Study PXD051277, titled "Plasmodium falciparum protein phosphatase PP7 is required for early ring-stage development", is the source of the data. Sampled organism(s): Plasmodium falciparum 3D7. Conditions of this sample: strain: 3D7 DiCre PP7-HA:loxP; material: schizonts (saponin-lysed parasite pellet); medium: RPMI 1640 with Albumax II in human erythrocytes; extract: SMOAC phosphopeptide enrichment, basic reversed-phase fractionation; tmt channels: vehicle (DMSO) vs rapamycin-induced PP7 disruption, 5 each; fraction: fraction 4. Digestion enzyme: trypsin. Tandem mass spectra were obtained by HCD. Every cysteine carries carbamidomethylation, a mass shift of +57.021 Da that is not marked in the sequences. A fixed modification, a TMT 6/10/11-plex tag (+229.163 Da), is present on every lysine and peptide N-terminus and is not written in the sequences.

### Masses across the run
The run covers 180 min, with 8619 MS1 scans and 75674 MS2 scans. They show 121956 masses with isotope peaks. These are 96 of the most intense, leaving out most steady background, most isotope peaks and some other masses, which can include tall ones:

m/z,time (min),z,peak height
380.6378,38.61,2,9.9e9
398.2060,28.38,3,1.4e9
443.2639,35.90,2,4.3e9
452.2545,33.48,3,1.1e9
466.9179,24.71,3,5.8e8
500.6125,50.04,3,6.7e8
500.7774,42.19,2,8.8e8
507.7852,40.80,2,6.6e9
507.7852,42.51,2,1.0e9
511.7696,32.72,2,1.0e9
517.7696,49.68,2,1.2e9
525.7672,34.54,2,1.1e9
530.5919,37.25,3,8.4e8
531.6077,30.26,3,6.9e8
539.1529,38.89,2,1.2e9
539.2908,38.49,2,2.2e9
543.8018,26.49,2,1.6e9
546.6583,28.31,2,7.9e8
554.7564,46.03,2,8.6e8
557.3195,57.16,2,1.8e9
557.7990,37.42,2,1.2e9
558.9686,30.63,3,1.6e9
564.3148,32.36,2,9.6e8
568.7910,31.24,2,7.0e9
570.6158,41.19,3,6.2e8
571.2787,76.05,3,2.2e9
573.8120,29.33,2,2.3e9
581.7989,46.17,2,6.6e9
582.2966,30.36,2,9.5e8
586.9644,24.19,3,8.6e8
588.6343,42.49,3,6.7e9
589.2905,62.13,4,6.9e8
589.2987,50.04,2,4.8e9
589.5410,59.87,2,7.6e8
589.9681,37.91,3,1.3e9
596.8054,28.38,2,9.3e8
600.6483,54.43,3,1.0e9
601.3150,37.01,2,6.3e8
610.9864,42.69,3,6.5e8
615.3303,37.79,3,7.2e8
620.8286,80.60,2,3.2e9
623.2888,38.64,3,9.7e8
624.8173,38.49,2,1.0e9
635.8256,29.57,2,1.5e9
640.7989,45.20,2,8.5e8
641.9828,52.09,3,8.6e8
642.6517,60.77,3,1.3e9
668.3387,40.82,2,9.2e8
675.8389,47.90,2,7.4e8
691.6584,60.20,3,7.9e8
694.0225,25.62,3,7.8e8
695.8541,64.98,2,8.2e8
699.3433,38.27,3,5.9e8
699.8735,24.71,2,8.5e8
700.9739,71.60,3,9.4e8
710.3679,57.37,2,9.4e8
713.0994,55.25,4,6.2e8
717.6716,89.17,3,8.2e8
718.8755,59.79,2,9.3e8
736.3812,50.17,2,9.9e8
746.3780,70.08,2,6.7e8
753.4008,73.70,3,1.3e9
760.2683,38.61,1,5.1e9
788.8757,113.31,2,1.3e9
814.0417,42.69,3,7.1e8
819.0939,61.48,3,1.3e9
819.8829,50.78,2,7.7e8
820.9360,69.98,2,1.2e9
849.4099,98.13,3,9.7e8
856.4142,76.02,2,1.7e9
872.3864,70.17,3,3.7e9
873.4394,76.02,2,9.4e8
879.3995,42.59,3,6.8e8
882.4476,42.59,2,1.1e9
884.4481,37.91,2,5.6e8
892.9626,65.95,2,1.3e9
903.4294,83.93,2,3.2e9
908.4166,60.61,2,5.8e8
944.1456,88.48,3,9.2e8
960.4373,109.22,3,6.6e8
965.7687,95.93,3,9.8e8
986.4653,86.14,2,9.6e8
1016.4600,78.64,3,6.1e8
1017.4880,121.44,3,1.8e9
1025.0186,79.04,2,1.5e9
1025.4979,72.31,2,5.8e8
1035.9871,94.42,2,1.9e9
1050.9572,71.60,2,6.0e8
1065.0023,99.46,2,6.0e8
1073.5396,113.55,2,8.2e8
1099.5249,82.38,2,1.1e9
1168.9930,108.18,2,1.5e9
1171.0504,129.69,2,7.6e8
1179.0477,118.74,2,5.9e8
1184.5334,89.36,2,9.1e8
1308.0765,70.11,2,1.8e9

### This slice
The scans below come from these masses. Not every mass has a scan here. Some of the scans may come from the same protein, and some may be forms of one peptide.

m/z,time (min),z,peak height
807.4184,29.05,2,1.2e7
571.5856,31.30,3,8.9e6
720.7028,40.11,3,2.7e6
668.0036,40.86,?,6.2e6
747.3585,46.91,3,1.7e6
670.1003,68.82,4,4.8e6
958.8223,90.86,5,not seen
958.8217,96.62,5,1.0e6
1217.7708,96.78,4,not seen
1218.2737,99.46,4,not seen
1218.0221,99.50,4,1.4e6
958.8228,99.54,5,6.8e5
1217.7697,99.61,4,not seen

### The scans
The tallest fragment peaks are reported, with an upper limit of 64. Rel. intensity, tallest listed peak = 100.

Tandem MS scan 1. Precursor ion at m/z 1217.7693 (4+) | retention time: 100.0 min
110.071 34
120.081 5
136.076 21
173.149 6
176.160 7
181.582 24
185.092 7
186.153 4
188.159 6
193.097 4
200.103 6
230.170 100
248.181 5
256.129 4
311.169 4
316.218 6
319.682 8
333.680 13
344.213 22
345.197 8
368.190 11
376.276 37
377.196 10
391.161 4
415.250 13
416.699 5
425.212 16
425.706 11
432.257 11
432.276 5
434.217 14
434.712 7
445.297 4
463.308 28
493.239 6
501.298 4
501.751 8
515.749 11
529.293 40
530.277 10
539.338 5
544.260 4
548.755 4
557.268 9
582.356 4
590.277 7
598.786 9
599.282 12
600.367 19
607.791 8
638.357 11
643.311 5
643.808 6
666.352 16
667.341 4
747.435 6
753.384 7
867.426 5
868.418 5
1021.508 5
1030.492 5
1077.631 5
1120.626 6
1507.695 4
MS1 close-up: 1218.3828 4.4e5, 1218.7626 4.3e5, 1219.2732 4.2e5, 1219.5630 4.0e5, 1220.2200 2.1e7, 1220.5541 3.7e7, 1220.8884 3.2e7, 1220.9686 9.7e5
Ions assigned: imm. H = 110.071; imm. F = 120.081; imm. Y = 136.076; internal-AQ = 200.103; intact tag = 230.170; a1 = 316.218; b4²⁺ = 333.680; b1 = 344.213; b5-H2O²⁺ = 368.190; y1 = 376.276; b5²⁺ = 377.196; internal-FEN = 391.161; b2 = 415.250; b6-H2O²⁺ = 425.212; b6-NH3²⁺ = 425.706; b6²⁺ = 434.217; y2-H2O = 445.297; y2 = 463.308; a3 = 501.298; b7²⁺ = 515.749; b3 = 529.293; b8-H3PO4²⁺ = 557.268; y3-H2O = 582.356; y3 = 600.367; b9-H3PO4²⁺ = 607.791; a4 = 638.357; b10-H3PO4²⁺ = 643.311; b10-H3PO4²⁺ 13C = 643.808; b4 = 666.352; y4 = 747.435; b5 = 753.384; b6 = 867.426; y6 = 1021.508; b7 = 1030.492
Interpretation: NANHSNYT[Phospho]TAQATTNGYEAIGENTFEHGTS[Phospho]FENCFHSK, 0.20 or NANHSNYT[Phospho]TAQATTNGYEAIGENTFEHGT[Phospho]SFENCFHSK, 0.10 or NANHSNYT[Phospho]TAQAT[Phospho]TNGYEAIGENTFEHGTSFENCFHSK, 0.10 or NANHSNYT[Phospho]TAQATT[Phospho]NGYEAIGENTFEHGTSFENCFHSK, 0.10 or another sequence or form, 0.50
Localization is not certain.

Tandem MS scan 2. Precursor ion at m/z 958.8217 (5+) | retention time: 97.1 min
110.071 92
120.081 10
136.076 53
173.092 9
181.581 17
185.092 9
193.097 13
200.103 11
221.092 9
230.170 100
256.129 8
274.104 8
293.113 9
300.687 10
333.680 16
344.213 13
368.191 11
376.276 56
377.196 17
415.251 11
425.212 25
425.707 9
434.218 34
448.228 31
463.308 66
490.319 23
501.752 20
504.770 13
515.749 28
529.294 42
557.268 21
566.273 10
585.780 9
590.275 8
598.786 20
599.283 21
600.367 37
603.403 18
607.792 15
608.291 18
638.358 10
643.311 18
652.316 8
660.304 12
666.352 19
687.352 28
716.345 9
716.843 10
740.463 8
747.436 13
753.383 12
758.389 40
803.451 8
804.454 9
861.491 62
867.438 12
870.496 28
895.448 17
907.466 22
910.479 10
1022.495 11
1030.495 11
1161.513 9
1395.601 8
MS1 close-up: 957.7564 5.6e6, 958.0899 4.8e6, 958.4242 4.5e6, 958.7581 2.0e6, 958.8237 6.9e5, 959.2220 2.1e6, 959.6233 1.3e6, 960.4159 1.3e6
Ions assigned: imm. H = 110.071; imm. F = 120.081; imm. Y = 136.076; internal-TA = 173.092; internal-GY-CO = 193.097; internal-AQ = 200.103; internal-GY = 221.092; intact tag = 230.170; internal-YE = 293.113; y3²⁺ = 300.687; b4²⁺ = 333.680; b1 = 344.213; b5-H2O²⁺ = 368.191; y1 = 376.276; b5²⁺ = 377.196; b2 = 415.251; b6-H2O²⁺ = 425.212; b6-NH3²⁺ = 425.707; b6²⁺ = 434.218; y2 = 463.308; b7²⁺ = 515.749; b3 = 529.294; b8-H2O²⁺ = 557.268; b8²⁺ = 566.273; y3 = 600.367; b9-H2O²⁺ = 607.792; b9-H2O²⁺ 13C = 608.291; a4 = 638.358; b10-H2O²⁺ = 643.311; b10²⁺ = 652.316; b4 = 666.352; b11²⁺ = 716.345; b11²⁺ 13C = 716.843; y4 = 747.436; b5 = 753.383; y5 = 907.466; y6 = 1022.495; b7 = 1030.495
Interpretation: NANHSNYTTAQATTNGYEAIGENTFEHGT[Phospho]SFEN[Deamidated]CFHSK with an M+1 precursor, 0.65 or NANHSNYTTAQATTN[Deamidated]GYEAIGENTFEHGT[Phospho]SFENCFHSK with an M+1 precursor, 0.15 or another sequence or form, 0.20

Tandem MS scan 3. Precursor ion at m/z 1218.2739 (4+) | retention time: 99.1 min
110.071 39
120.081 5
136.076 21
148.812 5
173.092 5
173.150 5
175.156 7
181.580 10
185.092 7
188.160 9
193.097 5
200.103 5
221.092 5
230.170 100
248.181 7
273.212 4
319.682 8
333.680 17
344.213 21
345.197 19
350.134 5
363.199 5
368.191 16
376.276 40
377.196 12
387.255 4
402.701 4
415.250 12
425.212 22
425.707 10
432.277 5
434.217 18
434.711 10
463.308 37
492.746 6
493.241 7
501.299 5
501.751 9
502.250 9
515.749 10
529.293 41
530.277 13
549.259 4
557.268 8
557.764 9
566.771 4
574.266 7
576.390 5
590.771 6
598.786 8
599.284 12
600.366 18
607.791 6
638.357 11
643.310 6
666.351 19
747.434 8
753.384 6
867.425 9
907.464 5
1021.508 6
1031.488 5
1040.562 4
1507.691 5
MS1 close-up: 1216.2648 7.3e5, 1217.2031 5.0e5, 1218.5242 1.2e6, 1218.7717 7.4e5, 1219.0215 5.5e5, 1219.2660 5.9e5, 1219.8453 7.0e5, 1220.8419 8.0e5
Ions assigned: imm. H = 110.071; imm. F = 120.081; imm. Y = 136.076; internal-TA = 173.092; internal-GY-CO = 193.097; internal-AQ = 200.103; internal-GY = 221.092; intact tag = 230.170; b4²⁺ = 333.680; b1 = 344.213; internal-GYE = 350.134; b5-H2O²⁺ = 368.191; y1 = 376.276; b5²⁺ = 377.196; a2 = 387.255; b2 = 415.250; b6-H2O²⁺ = 425.212; b6-NH3²⁺ = 425.707; b6²⁺ = 434.217; y2 = 463.308; a3 = 501.299; y6-H2O²⁺ = 502.250; b7²⁺ = 515.749; b3 = 529.293; b8-H3PO4²⁺ = 557.268; b8-H3PO4²⁺ 13C = 557.764; y7-H2O²⁺ = 566.771; y3 = 600.366; b9-H3PO4²⁺ = 607.791; a4 = 638.357; b10-H3PO4²⁺ = 643.310; b4 = 666.351; y4 = 747.434; b5 = 753.384; b6 = 867.425; y5 = 907.464; y6 = 1021.508
Interpretation: NANHSNYT[Phospho]TAQATTNGYEAIGENTFEHGTS[Phospho]FENCFHSK with an M+2 precursor, 0.20 or NANHSNYT[Phospho]TAQATTNGYEAIGENTFEHGT[Phospho]SFENCFHSK with an M+2 precursor, 0.15 or NANHSNYT[Phospho]TAQAT[Phospho]TNGYEAIGENTFEHGTSFENCFHSK with an M+2 precursor, 0.15 or NANHSNYT[Phospho]TAQATT[Phospho]NGYEAIGENTFEHGTSFENCFHSK with an M+2 precursor, 0.15 or another sequence or form, 0.35
Localization is not certain.

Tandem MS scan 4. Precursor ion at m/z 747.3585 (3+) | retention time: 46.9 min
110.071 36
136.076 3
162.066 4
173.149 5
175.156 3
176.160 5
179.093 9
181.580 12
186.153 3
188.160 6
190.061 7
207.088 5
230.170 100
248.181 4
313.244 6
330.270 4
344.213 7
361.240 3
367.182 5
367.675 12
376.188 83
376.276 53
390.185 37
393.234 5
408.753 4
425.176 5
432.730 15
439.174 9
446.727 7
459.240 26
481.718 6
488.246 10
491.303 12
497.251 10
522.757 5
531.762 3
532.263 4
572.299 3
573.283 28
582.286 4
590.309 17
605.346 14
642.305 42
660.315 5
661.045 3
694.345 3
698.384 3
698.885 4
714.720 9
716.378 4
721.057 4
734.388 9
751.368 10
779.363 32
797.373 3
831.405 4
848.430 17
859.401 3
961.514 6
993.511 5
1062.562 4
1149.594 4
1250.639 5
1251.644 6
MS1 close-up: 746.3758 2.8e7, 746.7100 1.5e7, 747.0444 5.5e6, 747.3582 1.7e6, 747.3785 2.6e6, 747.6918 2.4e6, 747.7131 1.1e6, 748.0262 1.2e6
Ions assigned: imm. H = 110.071; intact tag = 230.170; b1 = 344.213; y1 = 376.276; b5-H3PO4²⁺ = 390.185; b5²⁺ = 439.174; b6-H3PO4²⁺ = 446.727; b2 = 459.240; y2 = 491.303; b7-H3PO4²⁺ = 497.251; b3 = 573.283; y3 = 605.346; b4-H3PO4 = 642.305; y4-H2O = 716.378; y4 = 734.388; b5-H3PO4 = 779.363; y5-NH3 = 831.405; y5 = 848.430; y6 = 961.514; y7 = 1062.562; y8 = 1149.594; y9 = 1250.639; y9 13C = 1251.644
Interpretation: NDNS[Phospho]HITSTLNENDK, 0.99

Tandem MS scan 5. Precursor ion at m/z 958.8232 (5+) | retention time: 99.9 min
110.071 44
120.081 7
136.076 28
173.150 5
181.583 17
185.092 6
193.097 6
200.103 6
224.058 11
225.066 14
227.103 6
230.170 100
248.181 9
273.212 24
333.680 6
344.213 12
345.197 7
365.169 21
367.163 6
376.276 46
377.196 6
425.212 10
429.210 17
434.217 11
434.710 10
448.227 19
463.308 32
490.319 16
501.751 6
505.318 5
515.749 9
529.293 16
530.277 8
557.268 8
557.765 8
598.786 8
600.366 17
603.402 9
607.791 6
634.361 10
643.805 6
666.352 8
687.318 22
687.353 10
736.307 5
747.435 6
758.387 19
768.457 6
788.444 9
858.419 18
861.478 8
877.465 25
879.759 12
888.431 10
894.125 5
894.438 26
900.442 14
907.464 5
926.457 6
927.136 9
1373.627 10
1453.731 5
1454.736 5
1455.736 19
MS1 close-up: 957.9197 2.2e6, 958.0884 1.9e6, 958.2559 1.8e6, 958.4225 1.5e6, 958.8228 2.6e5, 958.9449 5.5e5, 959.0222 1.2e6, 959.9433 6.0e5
Ions assigned: imm. H = 110.071; imm. F = 120.081; imm. Y = 136.076; intact tag = 230.170; b4²⁺ = 333.680; b1 = 344.213; y1 = 376.276; b5²⁺ = 377.196; b6-H2O²⁺ = 425.212; b6²⁺ = 434.217; y2 = 463.308; b7²⁺ = 515.749; b3 = 529.293; b8-H3PO4²⁺ = 557.268; b8-H3PO4²⁺ 13C = 557.765; y3 = 600.366; b9-H3PO4²⁺ = 607.791; b4 = 666.352; y4 = 747.435; y5 = 907.464
Interpretation: NANHSNYT[Phospho]TAQATTNGYEAIGENTFEHGTSFENCFHSK with an M+2 precursor, 0.40 or NANHSNYTTAQAT[Phospho]TN[Deamidated]GYEAIGENTFEHGTSFENCFHSK with an M+1 precursor, 0.20 or NANHSNYTT[Phospho]AQATTNGYEAIGENTFEHGTSFENCFHSK with an M+2 precursor, 0.05 or another sequence or form, 0.35

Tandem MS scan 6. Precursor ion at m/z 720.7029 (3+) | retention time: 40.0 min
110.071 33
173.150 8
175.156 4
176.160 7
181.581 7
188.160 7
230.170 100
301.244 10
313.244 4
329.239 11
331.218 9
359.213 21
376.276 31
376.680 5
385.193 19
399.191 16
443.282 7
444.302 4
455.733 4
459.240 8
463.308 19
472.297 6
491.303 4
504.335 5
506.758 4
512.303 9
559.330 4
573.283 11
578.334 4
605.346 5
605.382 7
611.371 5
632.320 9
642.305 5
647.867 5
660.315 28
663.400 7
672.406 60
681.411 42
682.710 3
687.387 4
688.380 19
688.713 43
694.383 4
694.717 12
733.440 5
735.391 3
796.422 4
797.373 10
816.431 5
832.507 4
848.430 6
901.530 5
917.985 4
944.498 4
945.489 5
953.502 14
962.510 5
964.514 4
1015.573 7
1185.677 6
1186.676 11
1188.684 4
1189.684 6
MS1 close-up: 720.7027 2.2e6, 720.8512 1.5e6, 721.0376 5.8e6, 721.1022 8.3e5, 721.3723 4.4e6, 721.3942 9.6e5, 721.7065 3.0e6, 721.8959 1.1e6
Against scan 4, the neutral mass is about 79.97 Da lighter. Shared peaks include scan 4's b2, b3, y1, y2, y3 and y5. Moved by the same mass, divided by the ion's charge: that scan's b5²⁺ to 399.191.
Ions assigned: imm. H = 110.071; intact tag = 230.170; y1 = 376.276; b5²⁺ = 399.191; b6²⁺ = 455.733; b2 = 459.240; y2 = 491.303; b3 = 573.283; y3 = 605.346; a4 = 632.320; b4-H2O = 642.305; b4 = 660.315; b5 = 797.373; y5 = 848.430
Interpretation: NDNSHITSTLNENDK, 0.99

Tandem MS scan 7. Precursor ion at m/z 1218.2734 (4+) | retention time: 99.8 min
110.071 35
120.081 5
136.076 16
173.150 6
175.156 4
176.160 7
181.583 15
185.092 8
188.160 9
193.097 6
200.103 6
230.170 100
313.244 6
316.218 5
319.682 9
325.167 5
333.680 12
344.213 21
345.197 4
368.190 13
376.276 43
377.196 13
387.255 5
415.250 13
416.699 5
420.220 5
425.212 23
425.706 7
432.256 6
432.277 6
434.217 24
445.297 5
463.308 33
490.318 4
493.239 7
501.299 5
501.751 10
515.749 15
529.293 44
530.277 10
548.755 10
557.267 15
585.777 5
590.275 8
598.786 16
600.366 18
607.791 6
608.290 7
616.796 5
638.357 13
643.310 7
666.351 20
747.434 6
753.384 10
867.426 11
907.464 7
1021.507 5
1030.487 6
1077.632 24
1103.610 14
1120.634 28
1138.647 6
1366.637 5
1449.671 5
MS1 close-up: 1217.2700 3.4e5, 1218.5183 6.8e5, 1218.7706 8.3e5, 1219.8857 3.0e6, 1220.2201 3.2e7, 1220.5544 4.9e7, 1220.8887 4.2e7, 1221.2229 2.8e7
Ions assigned: imm. H = 110.071; imm. F = 120.081; imm. Y = 136.076; internal-AQ = 200.103; intact tag = 230.170; a1 = 316.218; b4-NH3²⁺ = 325.167; b4²⁺ = 333.680; b1 = 344.213; b5-H2O²⁺ = 368.190; y1 = 376.276; b5²⁺ = 377.196; a2 = 387.255; b2 = 415.250; b6-H2O²⁺ = 425.212; b6-NH3²⁺ = 425.706; b6²⁺ = 434.217; y2-H2O = 445.297; y2 = 463.308; a3 = 501.299; b7²⁺ = 515.749; b3 = 529.293; b8-H3PO4²⁺ = 557.267; y3 = 600.366; b9-H3PO4²⁺ = 607.791; b9-H3PO4²⁺ 13C = 608.290; a4 = 638.357; b10-H3PO4²⁺ = 643.310; b4 = 666.351; y4 = 747.434; b5 = 753.384; b6 = 867.426; y5 = 907.464; y6 = 1021.507; b7 = 1030.487; y9-H3PO4 = 1366.637
Interpretation: NANHSNYT[Phospho]TAQATTNGYEAIGENTFEHGTS[Phospho]FENCFHSK with an M+2 precursor, 0.35 or NANHSNYT[Phospho]TAQAT[Phospho]TNGYEAIGENTFEHGTSFENCFHSK with an M+2 precursor, 0.10 or NANHSNYT[Phospho]TAQATTNGYEAIGENTFEHGT[Phospho]SFENCFHSK with an M+2 precursor, 0.10 or NANHSNYT[Phospho]TAQATT[Phospho]NGYEAIGENTFEHGTSFENCFHSK with an M+2 precursor, 0.10 or another sequence or form, 0.35
Localization is not certain.

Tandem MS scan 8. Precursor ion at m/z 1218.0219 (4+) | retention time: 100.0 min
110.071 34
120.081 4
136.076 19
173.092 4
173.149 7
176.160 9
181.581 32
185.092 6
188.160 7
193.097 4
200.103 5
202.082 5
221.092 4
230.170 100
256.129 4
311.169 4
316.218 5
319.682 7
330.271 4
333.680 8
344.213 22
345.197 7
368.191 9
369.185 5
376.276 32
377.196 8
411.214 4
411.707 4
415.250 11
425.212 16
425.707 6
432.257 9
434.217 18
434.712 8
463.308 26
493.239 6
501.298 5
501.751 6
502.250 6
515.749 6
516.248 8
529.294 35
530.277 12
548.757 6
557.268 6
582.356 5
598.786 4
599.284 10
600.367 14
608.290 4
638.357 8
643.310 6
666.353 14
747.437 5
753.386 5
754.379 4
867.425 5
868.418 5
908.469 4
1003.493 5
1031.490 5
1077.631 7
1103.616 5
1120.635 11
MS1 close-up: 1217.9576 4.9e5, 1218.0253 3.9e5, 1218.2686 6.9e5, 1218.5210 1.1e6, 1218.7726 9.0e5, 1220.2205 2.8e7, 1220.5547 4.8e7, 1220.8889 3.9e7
Ions assigned: imm. H = 110.071; imm. F = 120.081; imm. Y = 136.076; internal-TA = 173.092; internal-GY-CO = 193.097; internal-AQ = 200.103; internal-SN = 202.082; internal-GY = 221.092; intact tag = 230.170; a1 = 316.218; b4²⁺ = 333.680; b1 = 344.213; b5-H2O²⁺ = 368.191; y1 = 376.276; b5²⁺ = 377.196; b2 = 415.250; b6-H2O²⁺ = 425.212; b6-NH3²⁺ = 425.707; b6²⁺ = 434.217; y2 = 463.308; a3 = 501.298; y6-H2O²⁺ = 502.250; b7²⁺ = 515.749; b7²⁺ 13C = 516.248; b3 = 529.294; b8-H3PO4²⁺ = 557.268; y3-H2O = 582.356; y3 = 600.367; a4 = 638.357; b10-H3PO4²⁺ = 643.310; b4 = 666.353; y4 = 747.437; b5 = 753.386; b6 = 867.425; y6-H2O = 1003.493
Interpretation: NANHSNYT[Phospho]TAQATTNGYEAIGENTFEHGTS[Phospho]FENCFHSK with an M+1 precursor, 0.20 or NANHSNYT[Phospho]TAQAT[Phospho]TNGYEAIGENTFEHGTSFENCFHSK with an M+1 precursor, 0.10 or NANHSNYT[Phospho]TAQATT[Phospho]NGYEAIGENTFEHGTSFENCFHSK with an M+1 precursor, 0.10 or NANHSNYT[Phospho]TAQATTNGYEAIGENT[Phospho]FEHGTSFENCFHSK with an M+1 precursor, 0.10 or another sequence or form, 0.50
Localization is not certain.

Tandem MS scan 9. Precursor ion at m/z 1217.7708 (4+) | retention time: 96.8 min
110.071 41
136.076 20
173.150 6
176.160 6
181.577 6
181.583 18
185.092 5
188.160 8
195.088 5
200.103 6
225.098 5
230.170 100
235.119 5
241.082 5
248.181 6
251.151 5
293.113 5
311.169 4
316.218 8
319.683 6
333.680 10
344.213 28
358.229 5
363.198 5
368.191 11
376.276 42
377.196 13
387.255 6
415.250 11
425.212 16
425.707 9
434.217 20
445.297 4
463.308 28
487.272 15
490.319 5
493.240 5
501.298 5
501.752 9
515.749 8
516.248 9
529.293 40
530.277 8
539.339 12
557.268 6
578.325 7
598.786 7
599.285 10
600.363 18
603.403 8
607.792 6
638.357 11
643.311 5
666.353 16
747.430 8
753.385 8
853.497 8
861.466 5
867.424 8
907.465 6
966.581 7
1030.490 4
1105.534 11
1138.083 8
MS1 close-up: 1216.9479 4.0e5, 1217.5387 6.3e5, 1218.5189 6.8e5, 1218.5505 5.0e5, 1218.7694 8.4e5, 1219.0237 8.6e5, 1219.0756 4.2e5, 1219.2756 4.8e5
Ions assigned: imm. H = 110.071; imm. Y = 136.076; internal-HG = 195.088; internal-AQ = 200.103; internal-HS = 225.098; intact tag = 230.170; internal-YE = 293.113; a1 = 316.218; b4²⁺ = 333.680; b1 = 344.213; b5-H2O²⁺ = 368.191; y1 = 376.276; b5²⁺ = 377.196; a2 = 387.255; b2 = 415.250; b6-H2O²⁺ = 425.212; b6-NH3²⁺ = 425.707; b6²⁺ = 434.217; y2-H2O = 445.297; y2 = 463.308; a3 = 501.298; b7²⁺ = 515.749; b7²⁺ 13C = 516.248; b3 = 529.293; b8-H3PO4²⁺ = 557.268; y3 = 600.363; b9-H3PO4²⁺ = 607.792; a4 = 638.357; b10-H3PO4²⁺ = 643.311; b4 = 666.353; y4 = 747.430; b5 = 753.385; b6 = 867.424; y5 = 907.465; b7 = 1030.490
Interpretation: NANHSNYT[Phospho]TAQATTNGYEAIGENTFEHGTS[Phospho]FENCFHSK, 0.15 or NANHSNYT[Phospho]TAQAT[Phospho]TNGYEAIGENTFEHGTSFENCFHSK, 0.10 or NANHSNYT[Phospho]TAQATT[Phospho]NGYEAIGENTFEHGTSFENCFHSK, 0.10 or NANHSNYT[Phospho]TAQATTNGYEAIGENTFEHGT[Phospho]SFENCFHSK, 0.10 or another sequence or form, 0.55
Localization is not certain.

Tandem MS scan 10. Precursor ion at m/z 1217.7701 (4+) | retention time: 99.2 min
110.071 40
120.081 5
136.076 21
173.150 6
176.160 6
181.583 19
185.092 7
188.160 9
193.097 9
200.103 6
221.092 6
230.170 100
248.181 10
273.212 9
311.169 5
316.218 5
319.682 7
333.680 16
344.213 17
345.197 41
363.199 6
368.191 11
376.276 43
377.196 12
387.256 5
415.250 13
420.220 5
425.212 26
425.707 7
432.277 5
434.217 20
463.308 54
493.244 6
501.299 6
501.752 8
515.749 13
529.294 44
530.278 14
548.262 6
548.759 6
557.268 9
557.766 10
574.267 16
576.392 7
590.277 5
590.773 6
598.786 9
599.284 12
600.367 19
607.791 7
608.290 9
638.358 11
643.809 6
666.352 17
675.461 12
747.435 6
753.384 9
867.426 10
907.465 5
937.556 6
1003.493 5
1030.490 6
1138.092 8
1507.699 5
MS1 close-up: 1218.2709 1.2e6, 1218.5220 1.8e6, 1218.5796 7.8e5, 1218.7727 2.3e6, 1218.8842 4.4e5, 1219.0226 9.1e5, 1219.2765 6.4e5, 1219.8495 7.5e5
Ions assigned: imm. H = 110.071; imm. F = 120.081; imm. Y = 136.076; internal-GY-CO = 193.097; internal-AQ = 200.103; internal-GY = 221.092; intact tag = 230.170; a1 = 316.218; b4²⁺ = 333.680; b1 = 344.213; b5-H2O²⁺ = 368.191; y1 = 376.276; b5²⁺ = 377.196; a2 = 387.256; b2 = 415.250; b6-H2O²⁺ = 425.212; b6-NH3²⁺ = 425.707; b6²⁺ = 434.217; y2 = 463.308; a3 = 501.299; b7²⁺ = 515.749; b3 = 529.294; b8-H3PO4²⁺ = 557.268; b8-H3PO4²⁺ 13C = 557.766; y3 = 600.367; b9-H3PO4²⁺ = 607.791; b9-H3PO4²⁺ 13C = 608.290; a4 = 638.358; b4 = 666.352; y4 = 747.435; b5 = 753.384; b6 = 867.426; y5 = 907.465; y6-H2O = 1003.493; b7 = 1030.490
Interpretation: NANHSNYT[Phospho]TAQATTNGYEAIGENTFEHGTS[Phospho]FENCFHSK, 0.20 or NANHSNYT[Phospho]TAQATTNGYEAIGENTFEHGT[Phospho]SFENCFHSK, 0.10 or NANHSNYT[Phospho]TAQATT[Phospho]NGYEAIGENTFEHGTSFENCFHSK, 0.10 or NANHSNYT[Phospho]TAQAT[Phospho]TNGYEAIGENTFEHGTSFENCFHSK, 0.10 or another sequence or form, 0.50
Localization is not certain.

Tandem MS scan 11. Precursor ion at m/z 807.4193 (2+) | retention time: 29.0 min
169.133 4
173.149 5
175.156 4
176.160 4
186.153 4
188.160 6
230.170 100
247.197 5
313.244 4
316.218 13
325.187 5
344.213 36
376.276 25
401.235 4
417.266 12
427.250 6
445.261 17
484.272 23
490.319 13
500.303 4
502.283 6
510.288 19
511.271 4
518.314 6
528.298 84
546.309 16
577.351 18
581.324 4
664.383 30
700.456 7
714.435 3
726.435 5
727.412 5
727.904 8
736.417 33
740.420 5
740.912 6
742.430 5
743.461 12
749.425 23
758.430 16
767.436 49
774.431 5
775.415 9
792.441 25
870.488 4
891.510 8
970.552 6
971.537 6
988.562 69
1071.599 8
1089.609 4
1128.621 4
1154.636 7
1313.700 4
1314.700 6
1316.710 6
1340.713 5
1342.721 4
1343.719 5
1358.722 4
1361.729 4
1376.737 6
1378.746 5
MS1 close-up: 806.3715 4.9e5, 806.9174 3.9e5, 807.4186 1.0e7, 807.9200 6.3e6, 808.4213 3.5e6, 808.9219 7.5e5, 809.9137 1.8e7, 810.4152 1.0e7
Ions assigned: intact tag = 230.170; a1 = 316.218; internal-PVQ = 325.187; b1 = 344.213; y1 = 376.276; a2 = 417.266; b2-H2O = 427.250; b2 = 445.261; y2 = 490.319; b3-H3PO4 = 528.298; y3 = 577.351; y4 = 664.383; precursor-H3PO4²⁺ = 758.430; y5-H2O = 774.431; y5-NH3 = 775.415; y5 = 792.441; y6 = 891.510; y7-H2O = 970.552; y7-NH3 = 971.537; y7 = 988.562; y8-H3PO4 = 1071.599
Interpretation: NTT[Phospho]PVQSSNK, 0.98

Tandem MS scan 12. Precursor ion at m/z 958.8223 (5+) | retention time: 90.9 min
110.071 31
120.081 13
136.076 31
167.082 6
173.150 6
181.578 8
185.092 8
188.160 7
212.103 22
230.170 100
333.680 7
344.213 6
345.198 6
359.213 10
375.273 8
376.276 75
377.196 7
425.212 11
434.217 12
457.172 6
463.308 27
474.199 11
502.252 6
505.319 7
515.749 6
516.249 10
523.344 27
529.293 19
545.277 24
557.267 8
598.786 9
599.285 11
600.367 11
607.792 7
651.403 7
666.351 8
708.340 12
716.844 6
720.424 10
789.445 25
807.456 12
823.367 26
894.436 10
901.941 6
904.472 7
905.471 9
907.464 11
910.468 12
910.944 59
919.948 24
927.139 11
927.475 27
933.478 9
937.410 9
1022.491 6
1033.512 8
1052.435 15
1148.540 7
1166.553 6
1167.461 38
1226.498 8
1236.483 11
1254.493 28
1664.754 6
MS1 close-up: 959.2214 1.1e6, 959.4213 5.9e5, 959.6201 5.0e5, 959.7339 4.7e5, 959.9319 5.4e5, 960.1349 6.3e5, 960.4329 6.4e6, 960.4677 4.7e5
Ions assigned: imm. H = 110.071; imm. F = 120.081; imm. Y = 136.076; intact tag = 230.170; b4²⁺ = 333.680; b1 = 344.213; y1 = 376.276; b5²⁺ = 377.196; b6-H2O²⁺ = 425.212; b6²⁺ = 434.217; y2 = 463.308; b7²⁺ = 515.749; b7²⁺ 13C = 516.249; b3 = 529.293; b8-H3PO4²⁺ = 557.267; y3 = 600.367; b9-H3PO4²⁺ = 607.792; b4 = 666.351; y5 = 907.464; y6 = 1022.491
Interpretation: NANHSNYT[Phospho]TAQATTNGYEAIGENTFEHGTSFEN[Deamidated]CFHSK with an M+1 precursor, 0.65 or NANHSNYT[Phospho]TAQATTN[Deamidated]GYEAIGENTFEHGTSFENCFHSK with an M+1 precursor, 0.20 or another sequence or form, 0.15

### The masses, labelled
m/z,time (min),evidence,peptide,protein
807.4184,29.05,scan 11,NTT[Phospho]PVQSSNK,P-type Ca(2+) transporter (Q76NN8)
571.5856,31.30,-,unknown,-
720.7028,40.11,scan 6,NDNSHITSTLNENDK,P-type Ca(2+) transporter (Q76NN8)
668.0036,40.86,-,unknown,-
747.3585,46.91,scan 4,NDNS[Phospho]HITSTLNENDK,P-type Ca(2+) transporter (Q76NN8)
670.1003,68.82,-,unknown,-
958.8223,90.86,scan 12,NANHSNYT[Phospho]TAQATTNGYEAIGENTFEHGTSFEN[Deamidated]CFHSK with an M+1 precursor (uncertain),P-type Ca(2+) transporter (Q76NN8)
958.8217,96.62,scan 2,NANHSNYTTAQATTNGYEAIGENTFEHGT[Phospho]SFEN[Deamidated]CFHSK with an M+1 precursor (uncertain),"P-type Ca(2+) transporter (Q76NN8), if the peptide is right"
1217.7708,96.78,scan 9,NANHSNYT[Phospho]TAQATTNGYEAIGENTFEHGTS[Phospho]FENCFHSK (only a guess),"P-type Ca(2+) transporter (Q76NN8), if the peptide is right"
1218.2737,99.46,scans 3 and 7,NANHSNYT[Phospho]TAQATTNGYEAIGENTFEHGTS[Phospho]FENCFHSK with an M+2 precursor (only a guess),"P-type Ca(2+) transporter (Q76NN8), if the peptide is right"
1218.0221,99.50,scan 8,NANHSNYT[Phospho]TAQATTNGYEAIGENTFEHGTS[Phospho]FENCFHSK with an M+1 precursor (only a guess),"P-type Ca(2+) transporter (Q76NN8), if the peptide is right"
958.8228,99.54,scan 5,NANHSNYT[Phospho]TAQATTNGYEAIGENTFEHGTSFENCFHSK with an M+2 precursor (only a guess),"P-type Ca(2+) transporter (Q76NN8), if the peptide is right"
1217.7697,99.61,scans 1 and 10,NANHSNYT[Phospho]TAQATTNGYEAIGENTFEHGTS[Phospho]FENCFHSK (only a guess),"P-type Ca(2+) transporter (Q76NN8), if the peptide is right"

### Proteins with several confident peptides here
- Scans 4, 6, 11 and 12: 3 peptides of P-type Ca(2+) transporter (PF3D7_0106300, Q76NN8). These scans cover residues 569-578, 594-608 and 612-649 of its 1228 residues. Scans 1, 2, 3, 5, 7, 8, 9 and 10 may belong here too.